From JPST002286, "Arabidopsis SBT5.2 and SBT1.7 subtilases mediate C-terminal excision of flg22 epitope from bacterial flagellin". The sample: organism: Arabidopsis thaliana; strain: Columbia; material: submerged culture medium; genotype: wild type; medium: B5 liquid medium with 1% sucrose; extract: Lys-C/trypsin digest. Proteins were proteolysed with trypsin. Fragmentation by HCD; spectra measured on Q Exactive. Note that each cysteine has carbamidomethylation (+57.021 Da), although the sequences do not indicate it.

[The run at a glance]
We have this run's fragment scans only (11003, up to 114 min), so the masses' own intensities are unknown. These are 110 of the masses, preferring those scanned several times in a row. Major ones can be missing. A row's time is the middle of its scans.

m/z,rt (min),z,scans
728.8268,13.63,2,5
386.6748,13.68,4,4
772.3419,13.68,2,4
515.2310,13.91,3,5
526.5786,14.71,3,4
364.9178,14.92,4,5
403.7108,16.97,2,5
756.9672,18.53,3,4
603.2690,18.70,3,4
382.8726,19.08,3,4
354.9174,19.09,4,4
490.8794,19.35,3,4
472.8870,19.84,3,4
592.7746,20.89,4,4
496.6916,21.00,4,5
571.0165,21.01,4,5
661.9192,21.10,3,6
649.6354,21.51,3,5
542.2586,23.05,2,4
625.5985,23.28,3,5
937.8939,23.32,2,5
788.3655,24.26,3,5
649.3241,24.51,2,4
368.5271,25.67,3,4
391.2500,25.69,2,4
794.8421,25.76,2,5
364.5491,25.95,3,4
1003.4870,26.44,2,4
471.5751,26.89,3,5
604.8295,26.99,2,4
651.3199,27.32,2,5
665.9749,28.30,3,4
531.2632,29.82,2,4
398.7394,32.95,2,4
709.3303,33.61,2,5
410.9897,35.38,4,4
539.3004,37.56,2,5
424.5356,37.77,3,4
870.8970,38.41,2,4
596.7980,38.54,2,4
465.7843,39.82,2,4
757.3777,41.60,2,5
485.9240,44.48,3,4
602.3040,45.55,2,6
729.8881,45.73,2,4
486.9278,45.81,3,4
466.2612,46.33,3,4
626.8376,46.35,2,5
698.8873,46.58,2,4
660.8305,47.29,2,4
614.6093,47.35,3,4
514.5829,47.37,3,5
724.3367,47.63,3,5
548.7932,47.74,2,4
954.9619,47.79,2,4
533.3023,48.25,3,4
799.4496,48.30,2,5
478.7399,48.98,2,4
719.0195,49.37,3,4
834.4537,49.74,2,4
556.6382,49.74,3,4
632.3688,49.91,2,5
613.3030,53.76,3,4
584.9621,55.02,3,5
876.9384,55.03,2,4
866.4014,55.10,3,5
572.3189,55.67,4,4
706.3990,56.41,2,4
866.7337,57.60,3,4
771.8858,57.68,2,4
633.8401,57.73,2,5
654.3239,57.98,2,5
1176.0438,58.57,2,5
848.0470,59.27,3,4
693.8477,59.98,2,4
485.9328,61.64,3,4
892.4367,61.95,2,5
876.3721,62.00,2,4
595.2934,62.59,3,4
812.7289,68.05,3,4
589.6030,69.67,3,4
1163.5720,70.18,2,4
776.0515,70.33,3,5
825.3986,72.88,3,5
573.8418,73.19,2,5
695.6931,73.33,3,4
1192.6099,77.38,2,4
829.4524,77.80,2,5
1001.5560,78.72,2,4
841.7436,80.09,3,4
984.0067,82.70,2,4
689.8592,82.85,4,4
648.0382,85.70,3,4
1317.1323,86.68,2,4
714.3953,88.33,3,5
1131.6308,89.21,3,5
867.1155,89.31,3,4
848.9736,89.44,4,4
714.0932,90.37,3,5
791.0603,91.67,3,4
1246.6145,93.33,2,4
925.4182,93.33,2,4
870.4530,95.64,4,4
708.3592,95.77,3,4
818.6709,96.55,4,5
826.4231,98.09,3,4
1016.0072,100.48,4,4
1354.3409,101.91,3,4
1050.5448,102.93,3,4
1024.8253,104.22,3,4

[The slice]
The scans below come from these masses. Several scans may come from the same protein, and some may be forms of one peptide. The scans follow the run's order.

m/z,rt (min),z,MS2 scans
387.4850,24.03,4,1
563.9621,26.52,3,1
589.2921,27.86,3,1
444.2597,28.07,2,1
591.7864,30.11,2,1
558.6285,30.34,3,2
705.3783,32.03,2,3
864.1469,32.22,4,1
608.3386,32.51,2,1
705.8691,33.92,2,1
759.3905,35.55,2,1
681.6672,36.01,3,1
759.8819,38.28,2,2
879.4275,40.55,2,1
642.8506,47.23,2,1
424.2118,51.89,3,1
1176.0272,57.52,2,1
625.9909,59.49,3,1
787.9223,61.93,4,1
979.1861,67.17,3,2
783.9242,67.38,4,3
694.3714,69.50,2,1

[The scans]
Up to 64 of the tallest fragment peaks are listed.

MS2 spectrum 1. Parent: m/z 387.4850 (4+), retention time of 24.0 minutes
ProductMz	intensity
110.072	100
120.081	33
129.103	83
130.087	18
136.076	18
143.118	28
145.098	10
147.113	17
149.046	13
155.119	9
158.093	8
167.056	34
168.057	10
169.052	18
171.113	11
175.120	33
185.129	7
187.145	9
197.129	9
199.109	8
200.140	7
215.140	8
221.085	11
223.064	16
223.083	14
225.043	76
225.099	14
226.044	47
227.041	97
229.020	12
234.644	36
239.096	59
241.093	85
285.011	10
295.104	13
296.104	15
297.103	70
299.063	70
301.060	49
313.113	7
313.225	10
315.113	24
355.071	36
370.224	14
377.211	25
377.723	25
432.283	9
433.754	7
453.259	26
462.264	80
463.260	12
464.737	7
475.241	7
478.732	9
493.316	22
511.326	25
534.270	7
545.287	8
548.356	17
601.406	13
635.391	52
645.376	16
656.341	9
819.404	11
Labelled peaks: 110.072 immonium H, 462.264 y8++, 234.644 y3++, 175.120 y1+, 453.259 y8-H2O++, 377.211 y6++, 511.326 b5+, 493.316 b5-H2O+, 313.225 b3+, 197.129 b4-NH3++, 158.093 y1-NH3+, 433.754 y7++
Suggested sequence: KLAPTIGIAVDHRR (confidence 0.99)
Protein: Large ribosomal subunit protein eL13z (RPL13B, P41127, Arabidopsis thaliana) (or a close relative)

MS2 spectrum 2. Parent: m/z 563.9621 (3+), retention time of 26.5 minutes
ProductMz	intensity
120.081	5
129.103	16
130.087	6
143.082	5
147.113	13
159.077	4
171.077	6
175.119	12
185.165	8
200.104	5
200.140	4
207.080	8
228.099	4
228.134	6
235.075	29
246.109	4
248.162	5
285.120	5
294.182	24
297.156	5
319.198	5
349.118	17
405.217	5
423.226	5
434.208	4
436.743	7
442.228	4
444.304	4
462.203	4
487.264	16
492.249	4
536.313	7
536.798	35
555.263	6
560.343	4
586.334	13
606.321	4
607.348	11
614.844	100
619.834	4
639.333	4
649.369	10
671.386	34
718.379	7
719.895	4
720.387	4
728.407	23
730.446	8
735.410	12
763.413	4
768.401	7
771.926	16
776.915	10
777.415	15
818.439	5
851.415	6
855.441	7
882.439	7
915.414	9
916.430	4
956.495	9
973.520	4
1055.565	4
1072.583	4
Labelled peaks: 614.844 y12++, 536.798 y10++, 671.386 y13++, 235.075 b2+, 728.407 y14++, 349.118 b3+, 487.264 y9++, 771.926 y15++, 586.334 y11++, 175.119 y1+, 956.495 y9-NH3+, 207.080 a2+, 855.441 y8-NH3+, 436.743 y8++, 171.077 b2-CH4SO+, 228.134 NI internal, 285.120 b3-CH4SO+, 159.077 TG internal, 444.304 y3+, 719.895 y14-NH3++, 973.520 y9+, 763.413 y15-NH3++, 1055.565 y10-NH3+, 434.208 a4+, 1072.583 y10+, 200.140 NI-CO internal, 462.203 b4+
Suggested sequence: M(ox)SNIGVVTGANGEIRR (confidence 0.99)
Protein: Peroxidase 71 (PER71, Q43387, Arabidopsis thaliana)
Further peaks fit a co-eluting peptide: SGTM(ox)QALEFK, charge 2, m/z 564.27; its peaks: 147.113 y1+, 246.109 b3+, 294.182 y2+, 423.226 y3+, 536.313 y4+, 607.348 y5+, 735.410 y6+, 882.439 y7+

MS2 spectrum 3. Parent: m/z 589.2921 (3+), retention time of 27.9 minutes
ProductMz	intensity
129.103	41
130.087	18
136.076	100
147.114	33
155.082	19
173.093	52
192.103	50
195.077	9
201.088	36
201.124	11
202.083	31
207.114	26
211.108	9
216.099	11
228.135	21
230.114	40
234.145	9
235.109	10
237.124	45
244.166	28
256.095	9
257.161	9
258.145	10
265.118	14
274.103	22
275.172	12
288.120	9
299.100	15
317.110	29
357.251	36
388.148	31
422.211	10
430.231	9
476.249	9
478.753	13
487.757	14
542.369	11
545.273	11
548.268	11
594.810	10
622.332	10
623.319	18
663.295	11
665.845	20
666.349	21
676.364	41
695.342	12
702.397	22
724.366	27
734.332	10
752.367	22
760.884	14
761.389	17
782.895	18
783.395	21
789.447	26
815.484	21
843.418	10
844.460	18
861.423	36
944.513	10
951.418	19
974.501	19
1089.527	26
Labelled peaks: 173.093 a2+, 129.103 y1-H2O+, 201.088 b2+, 357.251 y3+, 147.114 y1+, 702.397 y6+, 815.484 y7+, 783.395 y14++ iso1, 666.349 y12++ iso1, 665.845 y12++, 130.087 y1-NH3+, 782.895 y14++, 542.369 y5+, 622.332 y11++, 288.120 b3+
Suggested sequence: AESFSGNQELCGKPLK via the M+1 peak (confidence 0.90)

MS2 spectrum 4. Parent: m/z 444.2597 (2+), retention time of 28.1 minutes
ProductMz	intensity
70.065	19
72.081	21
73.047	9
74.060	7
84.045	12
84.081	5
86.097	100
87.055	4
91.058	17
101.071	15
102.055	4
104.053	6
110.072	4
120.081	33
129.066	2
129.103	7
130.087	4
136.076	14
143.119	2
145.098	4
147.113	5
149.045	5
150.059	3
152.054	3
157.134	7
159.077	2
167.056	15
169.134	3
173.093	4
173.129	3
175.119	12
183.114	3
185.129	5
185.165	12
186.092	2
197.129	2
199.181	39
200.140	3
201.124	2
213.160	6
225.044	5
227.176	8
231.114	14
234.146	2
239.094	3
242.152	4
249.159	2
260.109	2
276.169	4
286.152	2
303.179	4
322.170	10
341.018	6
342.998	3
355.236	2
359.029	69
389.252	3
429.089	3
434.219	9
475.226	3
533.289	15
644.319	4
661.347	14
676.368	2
Labelled peaks: 86.097 immonium L/I, 199.181 a2+, 72.081 immonium V, 101.071 immonium Q, 533.289 y4+, 661.347 y5+, 175.119 y1+, 84.045 immonium Q-NH3, 434.219 y3+, 227.176 b2+, 104.053 immonium M, 644.319 y5-NH3+, 303.179 y2+, 355.236 b3+, 286.152 y2-NH3+
Suggested sequence: LLQVMQR (confidence 0.98)
Protein: Monolignol oxidoreductase AtBBE-like 13 (At1g30760, Q93ZA3, Arabidopsis thaliana)

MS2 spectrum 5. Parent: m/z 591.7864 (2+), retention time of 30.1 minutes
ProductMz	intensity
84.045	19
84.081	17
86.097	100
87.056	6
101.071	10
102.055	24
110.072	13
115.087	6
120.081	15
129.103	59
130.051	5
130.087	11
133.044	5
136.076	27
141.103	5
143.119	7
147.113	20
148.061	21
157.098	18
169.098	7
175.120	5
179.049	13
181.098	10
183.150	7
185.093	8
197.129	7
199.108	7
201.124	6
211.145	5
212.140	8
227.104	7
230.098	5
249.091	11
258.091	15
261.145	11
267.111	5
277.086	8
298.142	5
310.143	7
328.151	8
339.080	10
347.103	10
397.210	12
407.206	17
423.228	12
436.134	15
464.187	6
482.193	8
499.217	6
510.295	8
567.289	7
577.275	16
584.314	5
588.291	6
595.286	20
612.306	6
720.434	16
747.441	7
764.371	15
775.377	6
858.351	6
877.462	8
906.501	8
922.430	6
Labelled peaks: 86.097 immonium L/I, 102.055 immonium E, 148.061 y1+, 595.286 b5+, 84.045 immonium E-H2O, 577.275 b5-H2O+, 110.072 immonium H, 261.145 y2+, 101.071 immonium Q, 482.193 b4+, 328.151 PTE internal, 310.143 PTE-H2O internal, 567.289 a5+, 588.291 y5+, 922.430 b8+, 775.377 b7-H2O+, 464.187 b4-H2O+, 298.142 b5++, 267.111 b2+, 130.051 y1-H2O+
Suggested sequence: HEQSIPTELE (confidence 0.99)
Protein: Monolignol oxidoreductase AtBBE-like 13 (At1g30760, Q93ZA3, Arabidopsis thaliana)

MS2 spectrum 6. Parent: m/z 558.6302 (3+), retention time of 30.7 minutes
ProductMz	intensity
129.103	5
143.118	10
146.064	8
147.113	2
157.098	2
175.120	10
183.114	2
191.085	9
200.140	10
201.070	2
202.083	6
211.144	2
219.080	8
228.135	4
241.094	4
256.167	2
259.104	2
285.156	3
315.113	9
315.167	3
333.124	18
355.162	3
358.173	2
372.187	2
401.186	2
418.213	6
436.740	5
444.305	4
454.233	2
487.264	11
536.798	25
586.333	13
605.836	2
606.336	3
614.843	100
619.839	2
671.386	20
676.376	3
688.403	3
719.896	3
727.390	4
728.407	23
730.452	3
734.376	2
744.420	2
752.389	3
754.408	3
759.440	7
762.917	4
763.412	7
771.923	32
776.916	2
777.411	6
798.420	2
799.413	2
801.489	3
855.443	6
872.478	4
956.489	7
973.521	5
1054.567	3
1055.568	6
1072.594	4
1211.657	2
Against scan 2, this peptide measures about 16.00 Da lighter. Recurring here: that scan's y9++, y10+, y10++, y11++, y12++, y13++, y14++ and y15++. Moved by the same mass: scan 2's b2+ to 219.080, b3+ to 333.124.
Labelled peaks: 614.843 y12++, 771.923 y15++, 536.798 y10++, 728.407 y14++, 671.386 y13++, 333.124 b3+, 586.333 y11++, 487.264 y9++, 175.120 y1+, 200.140 NI-CO internal, 315.113 b3-H2O+, 191.085 a2+, 219.080 b2+, 763.412 y15-NH3++, 956.489 y9-NH3+, 855.443 y8-NH3+, 1055.568 y10-NH3+, 202.083 SN internal, 129.103 GV-CO internal, 436.740 y8++, 973.521 y9+, 444.305 y3+, 228.135 NI internal, 762.917 y15-H2O++, 872.478 y8+, 727.390 y6-NH3+, 1072.594 y10+, 606.336 y12-NH3++, 285.156 NIG internal, 719.896 y14-NH3++, 315.167 SNI internal, 256.167 GVV internal, 605.836 y12-H2O++, 157.098 GV internal, 798.420 y7-NH3+, 744.420 y6+, 372.187 SNIG internal, 1211.657 y12-NH3+, 201.070 b2-H2O+
Suggested sequence: MSNIGVVTGANGEIRR (confidence 0.99)
Protein: Peroxidase 71 (PER71, Q43387, Arabidopsis thaliana)

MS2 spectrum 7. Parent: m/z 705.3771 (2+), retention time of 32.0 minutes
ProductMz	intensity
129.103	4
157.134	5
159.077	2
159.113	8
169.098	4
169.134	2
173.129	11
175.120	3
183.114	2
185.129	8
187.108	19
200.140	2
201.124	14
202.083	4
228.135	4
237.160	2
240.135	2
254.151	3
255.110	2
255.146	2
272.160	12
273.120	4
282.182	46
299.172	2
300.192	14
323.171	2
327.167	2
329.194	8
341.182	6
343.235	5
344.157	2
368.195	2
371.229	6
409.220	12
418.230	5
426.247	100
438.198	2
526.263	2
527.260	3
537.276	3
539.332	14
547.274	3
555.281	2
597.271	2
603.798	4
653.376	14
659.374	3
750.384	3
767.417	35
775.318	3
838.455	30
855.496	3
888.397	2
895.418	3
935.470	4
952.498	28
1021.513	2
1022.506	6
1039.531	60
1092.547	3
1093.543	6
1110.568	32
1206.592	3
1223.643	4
Labelled peaks: 426.247 y4+, 1039.531 y10+, 282.182 b3-H2O+, 767.417 y7+, 1110.568 y11+, 838.455 y8+, 952.498 y9+, 187.108 b2+, 539.332 y5+, 300.192 b3+, 653.376 y6+, 201.124 SL internal, 409.220 y4-NH3+, 272.160 SLA internal, 173.129 SL-CO internal, 159.113 a2+, 185.129 LA internal, 329.194 y3+, 1022.506 y10-NH3+, 371.229 b4+, 1093.543 y11-NH3+, 343.235 a4+, 157.134 LA-CO internal, 169.098 b2-H2O+, 1223.643 y12+, 202.083 SN internal, 273.120 ASN internal, 228.135 NL internal, 935.470 y9-NH3+, 750.384 y7-NH3+, 175.120 y1+, 547.274 y11-NH3++, 254.151 SLA-H2O internal, 555.281 b6-NH3+, 183.114 SL-H2O internal, 255.110 ASN-H2O internal, 344.157 ASNA internal, 159.077 AS internal, 255.146 y2-NH3+, 1021.513 y10-H2O+, 200.140 NL-CO internal
Suggested sequence: VSLASNANNLPGPR (confidence 0.99)
Protein: Peroxidase 71 (PER71, Q43387, Arabidopsis thaliana)

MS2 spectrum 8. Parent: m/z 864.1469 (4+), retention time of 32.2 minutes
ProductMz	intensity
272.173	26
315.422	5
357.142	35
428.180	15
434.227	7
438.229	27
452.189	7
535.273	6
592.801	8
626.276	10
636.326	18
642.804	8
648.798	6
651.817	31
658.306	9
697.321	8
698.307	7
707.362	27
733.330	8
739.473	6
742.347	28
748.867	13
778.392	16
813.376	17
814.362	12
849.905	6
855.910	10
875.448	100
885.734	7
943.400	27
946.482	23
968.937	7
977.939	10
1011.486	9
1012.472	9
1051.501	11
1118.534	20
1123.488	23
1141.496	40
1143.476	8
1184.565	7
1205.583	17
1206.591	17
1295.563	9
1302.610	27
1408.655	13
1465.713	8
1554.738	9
Labelled peaks: 875.448 y9+, 1141.496 b11+, 357.142 PSGD internal, 651.817 y14++, 742.347 y16-NH3++, 1302.610 y14+, 707.362 y7+, 438.229 y9++, 943.400 b9+, 946.482 y10+, 1123.488 b11-H2O+, 1118.534 y12+, 636.326 y6+, 1206.591 y13+ iso1, 1205.583 y13+, 778.392 y8+, 428.180 PSGDA internal, 1408.655 b14+, 814.362 b8+, 1295.563 b13+, 1554.738 y17-NH3+, 642.804 y14-H2O++, 733.330 b15++, 434.227 y4+, 452.189 EGHQ internal, 968.937 b21-NH3++, 535.273 y5+
Suggested sequence: AYGAEGHQEPTPGLGGGSTDAPTPSGDAPAATTTDAK (confidence 0.90)
Protein: hypothetical protein (AT9943_LOCUS7455, A0A7G2E8B7, Arabidopsis thaliana)

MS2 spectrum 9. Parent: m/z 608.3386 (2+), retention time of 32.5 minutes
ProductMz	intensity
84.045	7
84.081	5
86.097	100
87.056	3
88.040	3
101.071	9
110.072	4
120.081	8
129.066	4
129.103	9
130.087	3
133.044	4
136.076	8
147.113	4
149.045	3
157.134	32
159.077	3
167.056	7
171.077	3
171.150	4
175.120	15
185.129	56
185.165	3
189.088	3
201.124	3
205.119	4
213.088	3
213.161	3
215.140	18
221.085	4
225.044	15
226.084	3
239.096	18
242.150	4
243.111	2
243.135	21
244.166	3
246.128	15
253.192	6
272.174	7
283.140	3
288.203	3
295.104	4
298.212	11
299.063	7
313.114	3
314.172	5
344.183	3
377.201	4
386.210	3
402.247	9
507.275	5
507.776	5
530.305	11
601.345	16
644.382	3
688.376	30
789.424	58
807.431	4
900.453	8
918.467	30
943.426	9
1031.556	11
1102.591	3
Labelled peaks: 86.097 immonium L/I, 789.424 y7+, 185.129 b2+, 157.134 a2+, 918.467 y8+, 688.376 y6+, 243.135 LE internal, 215.140 LE-CO internal, 601.345 y5+, 175.120 y1+, 530.305 y4+, 298.212 b3+, 1031.556 y9+, 402.247 y3+, 101.071 immonium Q, 900.453 y8-H2O+, 84.045 immonium E-H2O, 314.172 ALE internal, 507.776 y9-H2O++ iso1, 507.275 y9-H2O++, 344.183 LET internal, 1102.591 y10+, 189.088 TS internal, 288.203 y2+, 171.077 TS-H2O internal, 159.077 SA internal, 386.210 y7-H2O++, 87.056 immonium N, 243.111 QN internal
Suggested sequence: LALETSAQNLR (confidence 0.99)
Protein: Monolignol oxidoreductase AtBBE-like 13 (At1g30760, Q93ZA3, Arabidopsis thaliana)

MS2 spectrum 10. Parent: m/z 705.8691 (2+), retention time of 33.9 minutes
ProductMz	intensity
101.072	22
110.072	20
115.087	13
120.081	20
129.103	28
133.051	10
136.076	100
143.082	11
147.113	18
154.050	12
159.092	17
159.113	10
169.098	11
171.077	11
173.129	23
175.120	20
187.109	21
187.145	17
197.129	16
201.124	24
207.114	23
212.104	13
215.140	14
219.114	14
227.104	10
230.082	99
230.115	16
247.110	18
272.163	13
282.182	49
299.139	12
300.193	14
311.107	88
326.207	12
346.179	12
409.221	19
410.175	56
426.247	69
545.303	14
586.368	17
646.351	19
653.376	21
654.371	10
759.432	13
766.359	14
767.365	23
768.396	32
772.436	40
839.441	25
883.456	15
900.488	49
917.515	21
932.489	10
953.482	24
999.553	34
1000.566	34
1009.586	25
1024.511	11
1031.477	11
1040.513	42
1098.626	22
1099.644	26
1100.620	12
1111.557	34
Relative to scan 7, this peptide measures about 0.98 Da heavier. Recurring here: that scan's b2+, b3+, y1+, y4+ and y6+. Shifted by that mass: that scan's y7+ to 768.396, y8+ to 839.441, y9+ to 953.482, y10+ to 1040.513, y11+ to 1111.557.
Labelled peaks: 426.247 y4+, 282.182 b3-H2O+, 1040.513 y10+, 1111.557 y11+, 768.396 y7+, 839.441 y8+, 953.482 y9+, 653.376 y6+, 187.109 b2+, 175.120 y1+, 409.221 y4-NH3+, 300.193 b3+, 272.163 SLA internal, 169.098 b2-H2O+, 159.113 a2+
Suggested sequence: VSLASNAN(deam)NLPGPR (confidence 0.90); or VSLASNANN(deam)LPGPR (confidence 0.10)
Protein: Peroxidase 71 (PER71, Q43387, Arabidopsis thaliana)

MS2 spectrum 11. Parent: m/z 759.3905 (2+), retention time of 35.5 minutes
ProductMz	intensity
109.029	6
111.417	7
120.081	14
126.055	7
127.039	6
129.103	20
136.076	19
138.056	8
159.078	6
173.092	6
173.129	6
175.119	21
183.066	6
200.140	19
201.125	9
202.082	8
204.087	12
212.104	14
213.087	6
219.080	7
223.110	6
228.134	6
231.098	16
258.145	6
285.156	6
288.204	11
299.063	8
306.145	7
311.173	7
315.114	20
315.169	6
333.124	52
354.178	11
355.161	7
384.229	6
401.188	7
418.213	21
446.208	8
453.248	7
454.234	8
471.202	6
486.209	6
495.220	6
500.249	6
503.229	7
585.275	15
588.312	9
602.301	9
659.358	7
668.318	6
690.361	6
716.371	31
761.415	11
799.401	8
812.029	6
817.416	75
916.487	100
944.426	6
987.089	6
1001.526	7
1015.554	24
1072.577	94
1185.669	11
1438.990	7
Against scan 6, this peptide measures about 156.10 Da lighter. The peaks in common include scan 6's b2+, b3+ and y1+. Moved by the same mass: scan 6's y3+ to 288.204 (y2+ here), y6+ to 588.312 (y5+ here), y8+ to 716.371 (y7+ here), y9+ to 817.416 (y8+ here), y10+ to 916.487 (y9+ here).
Labelled peaks: 916.487 y9+, 1072.577 y11+, 817.416 y8+, 333.124 b3+, 716.371 y7+, 1015.554 y10+, 175.119 y1+, 418.213 a4+, 315.114 b3-H2O+, 200.140 NI-CO internal, 585.275 b6-NH3+, 1185.669 y12+, 288.204 y2+, 588.312 y5+, 201.125 VT internal, 602.301 b6+, 446.208 b4+, 799.401 y8-H2O+, 202.082 SN internal, 503.229 b5+, 219.080 b2+, 159.078 TG internal, 315.169 SNI internal, 173.129 VT-CO internal, 228.134 NI internal, 258.145 VTG internal, 285.156 NIG internal
Suggested sequence: MSNIGVVTGANGEIR (confidence 0.99)
Protein: Peroxidase 71 (PER71, Q43387, Arabidopsis thaliana)

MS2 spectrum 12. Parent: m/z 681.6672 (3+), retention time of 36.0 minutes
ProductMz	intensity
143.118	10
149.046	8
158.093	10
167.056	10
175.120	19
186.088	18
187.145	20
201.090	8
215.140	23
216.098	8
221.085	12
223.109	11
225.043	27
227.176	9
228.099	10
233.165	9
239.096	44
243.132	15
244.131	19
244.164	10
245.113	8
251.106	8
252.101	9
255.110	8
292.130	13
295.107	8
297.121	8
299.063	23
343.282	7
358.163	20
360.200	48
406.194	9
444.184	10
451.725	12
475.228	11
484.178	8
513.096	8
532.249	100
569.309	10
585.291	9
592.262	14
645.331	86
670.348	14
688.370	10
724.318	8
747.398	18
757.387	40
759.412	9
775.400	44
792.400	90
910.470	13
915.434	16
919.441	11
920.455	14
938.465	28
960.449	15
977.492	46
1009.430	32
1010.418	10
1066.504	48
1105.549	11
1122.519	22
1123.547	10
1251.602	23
Labelled peaks: 532.249 y5+, 792.400 y7+, 645.331 y6+, 360.200 y3+, 1066.504 b9+, 977.492 y9+, 775.400 b7+, 757.387 b7-H2O+, 938.465 b8+, 1251.602 b11+, 215.140 TI internal, 187.145 TI-CO internal, 175.120 y1+, 186.088 QG internal, 747.398 a7+, 960.449 y9-NH3+, 920.455 y8+, 670.348 b6-H2O+, 292.130 YQ internal, 910.470 a8+, 451.725 y8-H2O++, 475.228 y4+, 223.109 SY-CO internal, 1105.549 y10+, 1123.547 b10+, 688.370 b6+, 158.093 y1-NH3+, 569.309 b5-H2O+, 251.106 SY internal
Suggested sequence: ERTISTSYQGQFLGDANR (confidence 0.99)
Protein: Monolignol oxidoreductase AtBBE-like 13 (At1g30760, Q93ZA3, Arabidopsis thaliana)

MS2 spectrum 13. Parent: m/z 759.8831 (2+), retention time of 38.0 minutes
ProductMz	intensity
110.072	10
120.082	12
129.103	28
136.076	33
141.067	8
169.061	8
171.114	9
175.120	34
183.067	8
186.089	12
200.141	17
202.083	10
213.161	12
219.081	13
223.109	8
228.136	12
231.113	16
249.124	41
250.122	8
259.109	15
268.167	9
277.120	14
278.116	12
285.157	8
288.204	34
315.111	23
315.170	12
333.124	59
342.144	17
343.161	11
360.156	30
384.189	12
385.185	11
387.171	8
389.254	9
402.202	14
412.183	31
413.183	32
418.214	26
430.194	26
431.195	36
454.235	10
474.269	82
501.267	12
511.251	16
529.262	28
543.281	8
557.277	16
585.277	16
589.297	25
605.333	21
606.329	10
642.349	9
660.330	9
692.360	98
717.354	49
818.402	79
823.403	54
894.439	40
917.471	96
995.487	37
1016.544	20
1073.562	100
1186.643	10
Compared with scan 11, the neutral mass is about 0.99 Da heavier. The peaks in common include that scan's b2+, b3+, y1+ and y2+. Moved by the same mass: that scan's y5+ to 589.297, y7+ to 717.354, y8+ to 818.402, y9+ to 917.471, y10+ to 1016.544.
Labelled peaks: 1073.562 y11+, 917.471 y9+, 474.269 y4+, 818.402 y8+, 333.124 b3+, 717.354 y7+, 288.204 y2+, 175.120 y1+, 589.297 y5+, 315.111 b3-H2O+, 1016.544 y10+, 200.141 NI-CO internal, 585.277 b6-NH3+, 219.081 b2+, 315.170 SNI internal, 228.136 NI internal, 202.083 SN internal, 1186.643 y12+, 171.114 IG internal, 660.330 y6+, 285.157 NIG internal
Suggested sequence: MSNIGVVTGAN(deam)GEIR (confidence 0.99)
Protein: Peroxidase 71 (PER71, Q43387, Arabidopsis thaliana)

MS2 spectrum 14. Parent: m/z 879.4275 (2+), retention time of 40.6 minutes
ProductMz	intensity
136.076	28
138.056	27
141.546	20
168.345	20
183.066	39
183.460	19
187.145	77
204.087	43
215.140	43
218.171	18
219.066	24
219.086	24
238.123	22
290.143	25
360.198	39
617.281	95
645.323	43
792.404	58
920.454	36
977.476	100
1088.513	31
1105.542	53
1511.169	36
Compared with scan 12, the neutral mass is about 285.14 Da lighter. Recurring here: that scan's y3+, y6+, y7+, y8+, y9+ and y10+.
Labelled peaks: 977.476 y9+, 187.145 a2+, 792.404 y7+, 1105.542 y10+, 645.323 y6+, 215.140 b2+, 360.198 y3+, 920.454 y8+, 1088.513 y10-NH3+, 136.076 immonium Y
Suggested sequence: TISTSYQGQFLGDANR (confidence 0.90)
Protein: Monolignol oxidoreductase AtBBE-like 13 (At1g30760, Q93ZA3, Arabidopsis thaliana)

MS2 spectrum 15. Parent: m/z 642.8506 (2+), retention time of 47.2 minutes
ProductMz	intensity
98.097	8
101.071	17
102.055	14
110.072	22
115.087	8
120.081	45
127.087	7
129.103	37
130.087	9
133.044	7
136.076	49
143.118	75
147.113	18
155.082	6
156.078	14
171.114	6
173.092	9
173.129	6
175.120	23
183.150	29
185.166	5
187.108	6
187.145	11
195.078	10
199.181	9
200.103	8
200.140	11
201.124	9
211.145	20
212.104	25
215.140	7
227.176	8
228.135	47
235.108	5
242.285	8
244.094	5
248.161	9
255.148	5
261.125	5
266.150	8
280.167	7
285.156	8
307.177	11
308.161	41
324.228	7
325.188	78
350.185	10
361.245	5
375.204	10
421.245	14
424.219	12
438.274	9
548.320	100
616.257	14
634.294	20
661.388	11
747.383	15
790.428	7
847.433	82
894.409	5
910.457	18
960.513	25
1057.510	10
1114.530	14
Labelled peaks: 548.320 y4+, 847.433 y7+, 325.188 b3+, 136.076 immonium Y, 308.161 b3-NH3+, 183.150 PI-CO internal, 960.513 y8+, 212.104 b2+, 175.120 y1+, 211.145 PI internal, 421.245 b4-NH3+, 424.219 y7++, 307.177 b3-H2O+, 195.078 b2-NH3+, 438.274 b4+, 199.181 IL-CO internal, 227.176 IL internal, 324.228 PIL internal, 261.125 PY internal
Suggested sequence: NPILPSDPYLR (confidence 0.99)
Protein: Glutathione S-transferase U19 (GSTU19, Q9ZRW8, Arabidopsis thaliana)

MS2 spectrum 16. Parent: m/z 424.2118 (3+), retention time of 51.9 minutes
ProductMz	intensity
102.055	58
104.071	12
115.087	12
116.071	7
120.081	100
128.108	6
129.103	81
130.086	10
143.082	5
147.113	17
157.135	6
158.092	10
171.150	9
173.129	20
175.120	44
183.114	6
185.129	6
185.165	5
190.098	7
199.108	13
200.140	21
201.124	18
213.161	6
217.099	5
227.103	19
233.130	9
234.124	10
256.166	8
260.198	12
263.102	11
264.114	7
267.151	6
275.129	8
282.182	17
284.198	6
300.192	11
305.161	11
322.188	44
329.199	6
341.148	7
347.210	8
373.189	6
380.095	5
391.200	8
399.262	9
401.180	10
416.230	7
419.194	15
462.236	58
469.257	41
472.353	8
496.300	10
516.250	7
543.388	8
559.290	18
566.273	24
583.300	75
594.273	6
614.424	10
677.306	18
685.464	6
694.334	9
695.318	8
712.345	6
Labelled peaks: 120.081 immonium F, 583.300 y4+, 102.055 immonium E, 462.236 b4+, 175.120 y1+, 322.188 y2+, 469.257 y3+, 566.273 y4-NH3+, 200.140 b2+, 227.103 PE internal, 559.290 b5+, 199.108 PE-CO internal, 263.102 FD internal, 305.161 y2-NH3+, 158.092 y1-NH3+, 694.334 y5-H2O+, 391.200 KFD internal, 695.318 y5-NH3+, 347.210 b3+, 341.148 PEN internal, 183.114 b2-NH3+, 329.199 b3-H2O+, 712.345 y5+
Suggested sequence: AKFDPENFFR (confidence 0.99)
Protein: Monolignol oxidoreductase AtBBE-like 13 (At1g30760, Q93ZA3, Arabidopsis thaliana)

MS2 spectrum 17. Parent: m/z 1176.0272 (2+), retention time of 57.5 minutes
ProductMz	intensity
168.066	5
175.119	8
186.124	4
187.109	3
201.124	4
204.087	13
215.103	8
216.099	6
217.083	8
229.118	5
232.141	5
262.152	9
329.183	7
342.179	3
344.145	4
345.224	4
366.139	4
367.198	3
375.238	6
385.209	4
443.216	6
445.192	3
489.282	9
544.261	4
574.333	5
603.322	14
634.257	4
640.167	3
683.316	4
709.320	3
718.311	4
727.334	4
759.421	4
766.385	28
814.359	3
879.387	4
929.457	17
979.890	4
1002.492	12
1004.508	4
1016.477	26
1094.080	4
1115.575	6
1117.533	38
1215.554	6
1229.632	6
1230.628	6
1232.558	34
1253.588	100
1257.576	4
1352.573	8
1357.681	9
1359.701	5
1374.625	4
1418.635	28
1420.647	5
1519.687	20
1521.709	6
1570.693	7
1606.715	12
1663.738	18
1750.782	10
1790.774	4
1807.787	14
Labelled peaks: 1117.533 y9+, 1232.558 y10+, 1418.635 y11+, 766.385 y6+, 1016.477 y8+, 1519.687 y12+, 1663.738 y14+, 929.457 y7+, 1807.787 y16+, 603.322 y5+, 1606.715 y13+, 1750.782 y15+, 262.152 y2+, 489.282 y4+, 175.119 y1+, 215.103 b2+, 217.083 DT internal, 375.238 y3+, 443.216 b4+, 229.118 DL internal, 544.261 b5+, 201.124 LS internal, 727.334 b8-H2O+, 1790.774 y16-NH3+, 344.145 DLD internal, 814.359 b9-H2O+, 445.192 DLDT internal, 342.179 NNL internal, 187.109 a2+
Suggested sequence: VDLDTGSGSTWDTSYYNNLSR (confidence 0.99)
Protein: Peroxidase 71 (PER71, Q43387, Arabidopsis thaliana)

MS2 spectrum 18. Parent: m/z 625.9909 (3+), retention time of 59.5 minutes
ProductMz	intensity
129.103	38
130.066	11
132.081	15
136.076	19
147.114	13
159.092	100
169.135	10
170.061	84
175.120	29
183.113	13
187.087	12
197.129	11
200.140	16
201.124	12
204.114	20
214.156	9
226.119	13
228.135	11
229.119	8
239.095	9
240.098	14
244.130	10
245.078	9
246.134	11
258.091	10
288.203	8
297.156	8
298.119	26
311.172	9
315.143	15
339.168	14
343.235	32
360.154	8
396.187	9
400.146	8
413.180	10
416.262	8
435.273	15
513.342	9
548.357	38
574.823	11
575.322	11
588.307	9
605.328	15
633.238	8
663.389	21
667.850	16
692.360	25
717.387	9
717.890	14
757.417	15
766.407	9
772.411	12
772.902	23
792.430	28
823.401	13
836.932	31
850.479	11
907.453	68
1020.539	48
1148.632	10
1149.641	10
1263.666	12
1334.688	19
Labelled peaks: 159.092 immonium W, 907.453 y7+, 1020.539 y8+, 548.357 y4+, 836.932 y14-NH3++, 175.120 y1+, 792.430 y6+, 298.119 b2-NH3+, 772.902 y13-NH3++, 663.389 y5+, 1334.688 y11+, 667.850 y11++, 200.140 QV-CO internal, 435.273 y3+, 315.143 b2+, 717.890 y12++ iso1, 772.411 y13-H2O++, 201.124 LD-CO internal, 1263.666 y10+, 575.322 y9++ iso1, 574.823 y9++, 228.135 QV internal, 1149.641 y9+ iso1, 244.130 DK internal, 1148.632 y9+, 717.387 y12++, 245.078 DE internal, 229.119 LD internal, 288.203 y2+
Suggested sequence: WQQVADKLDEDLFIR (confidence 0.99)
Protein: Monolignol oxidoreductase AtBBE-like 13 (At1g30760, Q93ZA3, Arabidopsis thaliana)

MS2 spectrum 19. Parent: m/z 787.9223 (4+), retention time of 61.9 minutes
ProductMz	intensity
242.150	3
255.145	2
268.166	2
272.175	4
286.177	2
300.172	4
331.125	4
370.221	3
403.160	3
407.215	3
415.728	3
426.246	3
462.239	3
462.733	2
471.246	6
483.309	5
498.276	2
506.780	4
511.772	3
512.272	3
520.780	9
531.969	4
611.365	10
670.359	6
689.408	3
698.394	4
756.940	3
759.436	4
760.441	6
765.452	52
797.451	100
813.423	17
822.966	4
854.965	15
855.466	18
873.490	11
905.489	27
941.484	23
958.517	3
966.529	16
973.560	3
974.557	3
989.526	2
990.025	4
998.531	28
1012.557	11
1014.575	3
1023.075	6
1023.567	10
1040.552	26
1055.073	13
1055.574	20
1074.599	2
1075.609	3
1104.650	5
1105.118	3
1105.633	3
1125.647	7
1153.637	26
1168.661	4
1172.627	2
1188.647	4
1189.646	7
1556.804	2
Labelled peaks: 797.451 y14++, 765.452 y14-CH4SO++, 998.531 y17++, 905.489 y16++, 1040.552 b10+, 1153.637 b11+, 941.484 b9+, 1055.574 y18++ iso1, 855.466 y15++ iso1, 813.423 b8+, 966.529 y17-CH4SO++, 854.965 y15++, 1055.073 y18++, 873.490 y16-CH4SO++, 1012.557 a10+, 611.365 b6+, 520.780 b10++, 1125.647 a11+, 1023.075 y18-CH4SO++, 471.246 b9++, 670.359 b12++, 1104.650 y10-CH4SO+, 483.309 b5+, 331.125 QSD internal, 698.394 b7+, 822.966 y15-CH4SO++, 272.175 y2+, 300.172 LW internal, 1168.661 y10+, 531.969 y14+++, 990.025 y17-NH3++, 512.272 b10-NH3++, 426.246 y4-CH4SO+, 407.215 b8++, 242.150 LQ internal, 462.239 b9-H2O++, 370.221 b4+, 958.517 y8+, 403.160 WTD internal, 511.772 b10-H2O++, 462.733 b9-NH3++, 255.145 y2-NH3+, 989.526 y17-H2O++
Suggested sequence: GRGVLQSDQVLWTDPATRPIVQQLM(ox)APR (confidence 0.98)
Protein: Peroxidase 71 (PER71, Q43387, Arabidopsis thaliana)

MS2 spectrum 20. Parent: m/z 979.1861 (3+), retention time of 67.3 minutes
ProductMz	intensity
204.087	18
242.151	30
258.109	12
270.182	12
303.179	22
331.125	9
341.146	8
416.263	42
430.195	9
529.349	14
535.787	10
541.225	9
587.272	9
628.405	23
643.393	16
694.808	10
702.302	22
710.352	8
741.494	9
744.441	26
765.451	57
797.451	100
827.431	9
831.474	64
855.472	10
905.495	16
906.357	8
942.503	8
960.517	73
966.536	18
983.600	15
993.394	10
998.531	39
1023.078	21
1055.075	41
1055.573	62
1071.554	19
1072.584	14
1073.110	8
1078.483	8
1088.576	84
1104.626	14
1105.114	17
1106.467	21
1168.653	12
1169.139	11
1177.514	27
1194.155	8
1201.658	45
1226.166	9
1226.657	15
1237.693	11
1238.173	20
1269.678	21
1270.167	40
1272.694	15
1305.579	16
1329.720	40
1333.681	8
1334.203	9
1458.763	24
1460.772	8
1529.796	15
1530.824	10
Relative to scan 19, this peptide measures about 213.12 Da lighter. Shared peaks include that scan's y10+, y14++, y16++, y17++ and y18++. Shifted by that mass: scan 19's b5+ to 270.182 (b3+ here), b10+ to 827.431 (b8+ here).
Labelled peaks: 797.451 y14++, 1055.573 y18++ iso1, 765.451 y14-CH4SO++, 1055.075 y18++, 998.531 y17++, 1269.678 y22++, 1023.078 y18-CH4SO++, 966.536 y17-CH4SO++, 905.495 y16++, 1104.626 y19++, 1168.653 y10+, 270.182 b3+, 827.431 b8+, 1226.166 y21++, 1194.155 y21-CH4SO++, 710.352 b7-H2O+, 1333.681 y23++
Suggested sequence: GVLQSDQVLWTDPATRPIVQQLM(ox)APR (confidence 0.85)
Protein: Peroxidase 71 (PER71, Q43387, Arabidopsis thaliana)

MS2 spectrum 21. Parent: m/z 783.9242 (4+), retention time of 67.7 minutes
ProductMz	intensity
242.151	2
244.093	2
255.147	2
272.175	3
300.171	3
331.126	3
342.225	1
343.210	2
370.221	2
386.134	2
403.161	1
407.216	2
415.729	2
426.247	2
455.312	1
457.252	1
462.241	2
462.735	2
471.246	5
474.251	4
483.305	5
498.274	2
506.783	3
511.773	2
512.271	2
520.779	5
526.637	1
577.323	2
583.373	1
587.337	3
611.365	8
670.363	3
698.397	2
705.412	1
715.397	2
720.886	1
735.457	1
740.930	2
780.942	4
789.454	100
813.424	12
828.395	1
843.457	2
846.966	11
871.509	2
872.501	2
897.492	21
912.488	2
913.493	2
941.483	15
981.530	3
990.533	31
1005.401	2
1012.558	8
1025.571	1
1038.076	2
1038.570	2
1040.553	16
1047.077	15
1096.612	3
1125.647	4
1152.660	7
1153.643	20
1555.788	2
Compared with scan 19, this peptide measures about 15.99 Da lighter. Shared peaks include scan 19's b8++, b9+, b9++, b10+, b10++, b11+, b12++ and y2+. Shifted by that mass, divided by the ion's charge: scan 19's y10+ to 1152.660, y14++ to 789.454, y14+++ to 526.637, y15++ to 846.966, y16++ to 897.492.
Labelled peaks: 789.454 y14++, 990.533 y17++, 897.492 y16++, 1153.643 b11+, 1040.553 b10+, 941.483 b9+, 1047.077 y18++, 813.424 b8+, 846.966 y15++, 611.365 b6+, 1012.558 a10+, 1152.660 y10+, 520.779 b10++, 471.246 b9++, 483.305 b5+, 1125.647 a11+, 780.942 y14-NH3++, 474.251 y4+, 331.126 QSD internal, 670.363 b12++, 272.175 y2+, 981.530 y17-H2O++, 1096.612 y19++, 587.337 y5+, 300.171 LW internal, 1038.570 y18-H2O++ iso1, 255.147 y2-NH3+, 242.151 LQ internal, 698.397 b7+, 715.397 y6+, 370.221 b4+, 512.271 b10-NH3++, 426.247 PATR internal, 843.457 y7+, 511.773 b10-H2O++, 1555.788 b14+, 462.241 b9-H2O++, 462.735 b9-NH3++, 913.493 a9+, 740.930 y13++, 407.216 b8++, 244.093 DQ internal, 343.210 y3+, 1038.076 y18-H2O++, 577.323 b11++, 720.886 b13++, 526.637 y14+++, 705.412 y12++, 342.225 a4+, 403.161 WTD internal, 583.373 a6+, 455.312 a5+
Suggested sequence: GRGVLQSDQVLWTDPATRPIVQQLMAPR (confidence 0.99)
Protein: Peroxidase 71 (PER71, Q43387, Arabidopsis thaliana)

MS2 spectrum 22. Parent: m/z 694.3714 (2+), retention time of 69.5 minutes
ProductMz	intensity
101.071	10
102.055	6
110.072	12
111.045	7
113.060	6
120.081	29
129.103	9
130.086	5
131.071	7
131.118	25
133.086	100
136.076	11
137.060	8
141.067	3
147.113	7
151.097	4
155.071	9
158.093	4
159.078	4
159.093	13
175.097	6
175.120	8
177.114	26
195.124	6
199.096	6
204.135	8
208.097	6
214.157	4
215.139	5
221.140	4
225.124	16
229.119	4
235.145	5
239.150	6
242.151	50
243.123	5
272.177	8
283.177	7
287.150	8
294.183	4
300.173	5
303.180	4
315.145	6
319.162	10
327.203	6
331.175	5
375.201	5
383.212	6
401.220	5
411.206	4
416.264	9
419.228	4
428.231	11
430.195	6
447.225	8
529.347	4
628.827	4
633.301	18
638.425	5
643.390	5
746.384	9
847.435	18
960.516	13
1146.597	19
Labelled peaks: 242.151 b2+, 1146.597 y9+, 633.301 y5+, 847.435 y7+, 225.124 b2-NH3+, 159.093 immonium W, 960.516 y8+, 428.231 b3+, 101.071 immonium Q, 319.162 y3+, 129.103 y1-H2O+, 746.384 y6+, 447.225 y4+, 204.135 y2+, 147.113 y1+, 430.195 y4-NH3+, 383.212 WLT-H2O internal, 401.220 WLT internal, 130.086 y1-NH3+, 628.827 y10-H2O++, 214.157 a2+, 411.206 b3-NH3+
Suggested sequence: IQWLTLWQDGK (confidence 0.99)
Protein: Monolignol oxidoreductase AtBBE-like 13 (At1g30760, Q93ZA3, Arabidopsis thaliana)

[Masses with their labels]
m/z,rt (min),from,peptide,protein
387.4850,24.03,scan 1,KLAPTIGIAVDHRR,RPL13B (or a close relative)
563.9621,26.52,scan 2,M(ox)SNIGVVTGANGEIRR,PER71
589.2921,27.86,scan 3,AESFSGNQELCGKPLK via the M+1 peak,-
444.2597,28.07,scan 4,LLQVMQR,At1g30760
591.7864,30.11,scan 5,HEQSIPTELE,At1g30760
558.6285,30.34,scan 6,MSNIGVVTGANGEIRR,PER71
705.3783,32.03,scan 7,VSLASNANNLPGPR,PER71
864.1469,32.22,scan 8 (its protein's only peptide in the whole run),AYGAEGHQEPTPGLGGGSTDAPTPSGDAPAATTTDAK,hypothetical protein (A0A7G2E8B7) (rests on one peptide)
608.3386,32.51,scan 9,LALETSAQNLR,At1g30760
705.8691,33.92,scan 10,VSLASNAN(deam)NLPGPR (site uncertain),PER71
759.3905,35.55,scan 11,MSNIGVVTGANGEIR,PER71
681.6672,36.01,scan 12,ERTISTSYQGQFLGDANR,At1g30760
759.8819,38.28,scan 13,MSNIGVVTGAN(deam)GEIR,PER71
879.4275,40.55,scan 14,TISTSYQGQFLGDANR,At1g30760
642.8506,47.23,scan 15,NPILPSDPYLR,GSTU19
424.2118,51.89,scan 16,AKFDPENFFR,At1g30760
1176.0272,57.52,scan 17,VDLDTGSGSTWDTSYYNNLSR,PER71
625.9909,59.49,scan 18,WQQVADKLDEDLFIR,At1g30760
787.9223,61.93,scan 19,GRGVLQSDQVLWTDPATRPIVQQLM(ox)APR,PER71
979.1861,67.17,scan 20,GVLQSDQVLWTDPATRPIVQQLM(ox)APR,PER71
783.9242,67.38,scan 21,GRGVLQSDQVLWTDPATRPIVQQLMAPR,PER71
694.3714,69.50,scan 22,IQWLTLWQDGK,At1g30760

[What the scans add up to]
- Scans 2, 6, 7, 10, 11, 13, 17, 19, 20 and 21: 6 peptides of Peroxidase 71 (PER71, Q43387, Arabidopsis thaliana). These scans cover residues 157-170, 245-293 and 307-322 of its 328 residues.
- Scans 4, 5, 9, 12, 14, 16, 18 and 22: 8 peptides of Monolignol oxidoreductase AtBBE-like 13 (At1g30760, Q93ZA3, Arabidopsis thaliana). These scans cover residues 65-75, 280-294, 308-332, 439-449 and 515-534 of its 534 residues.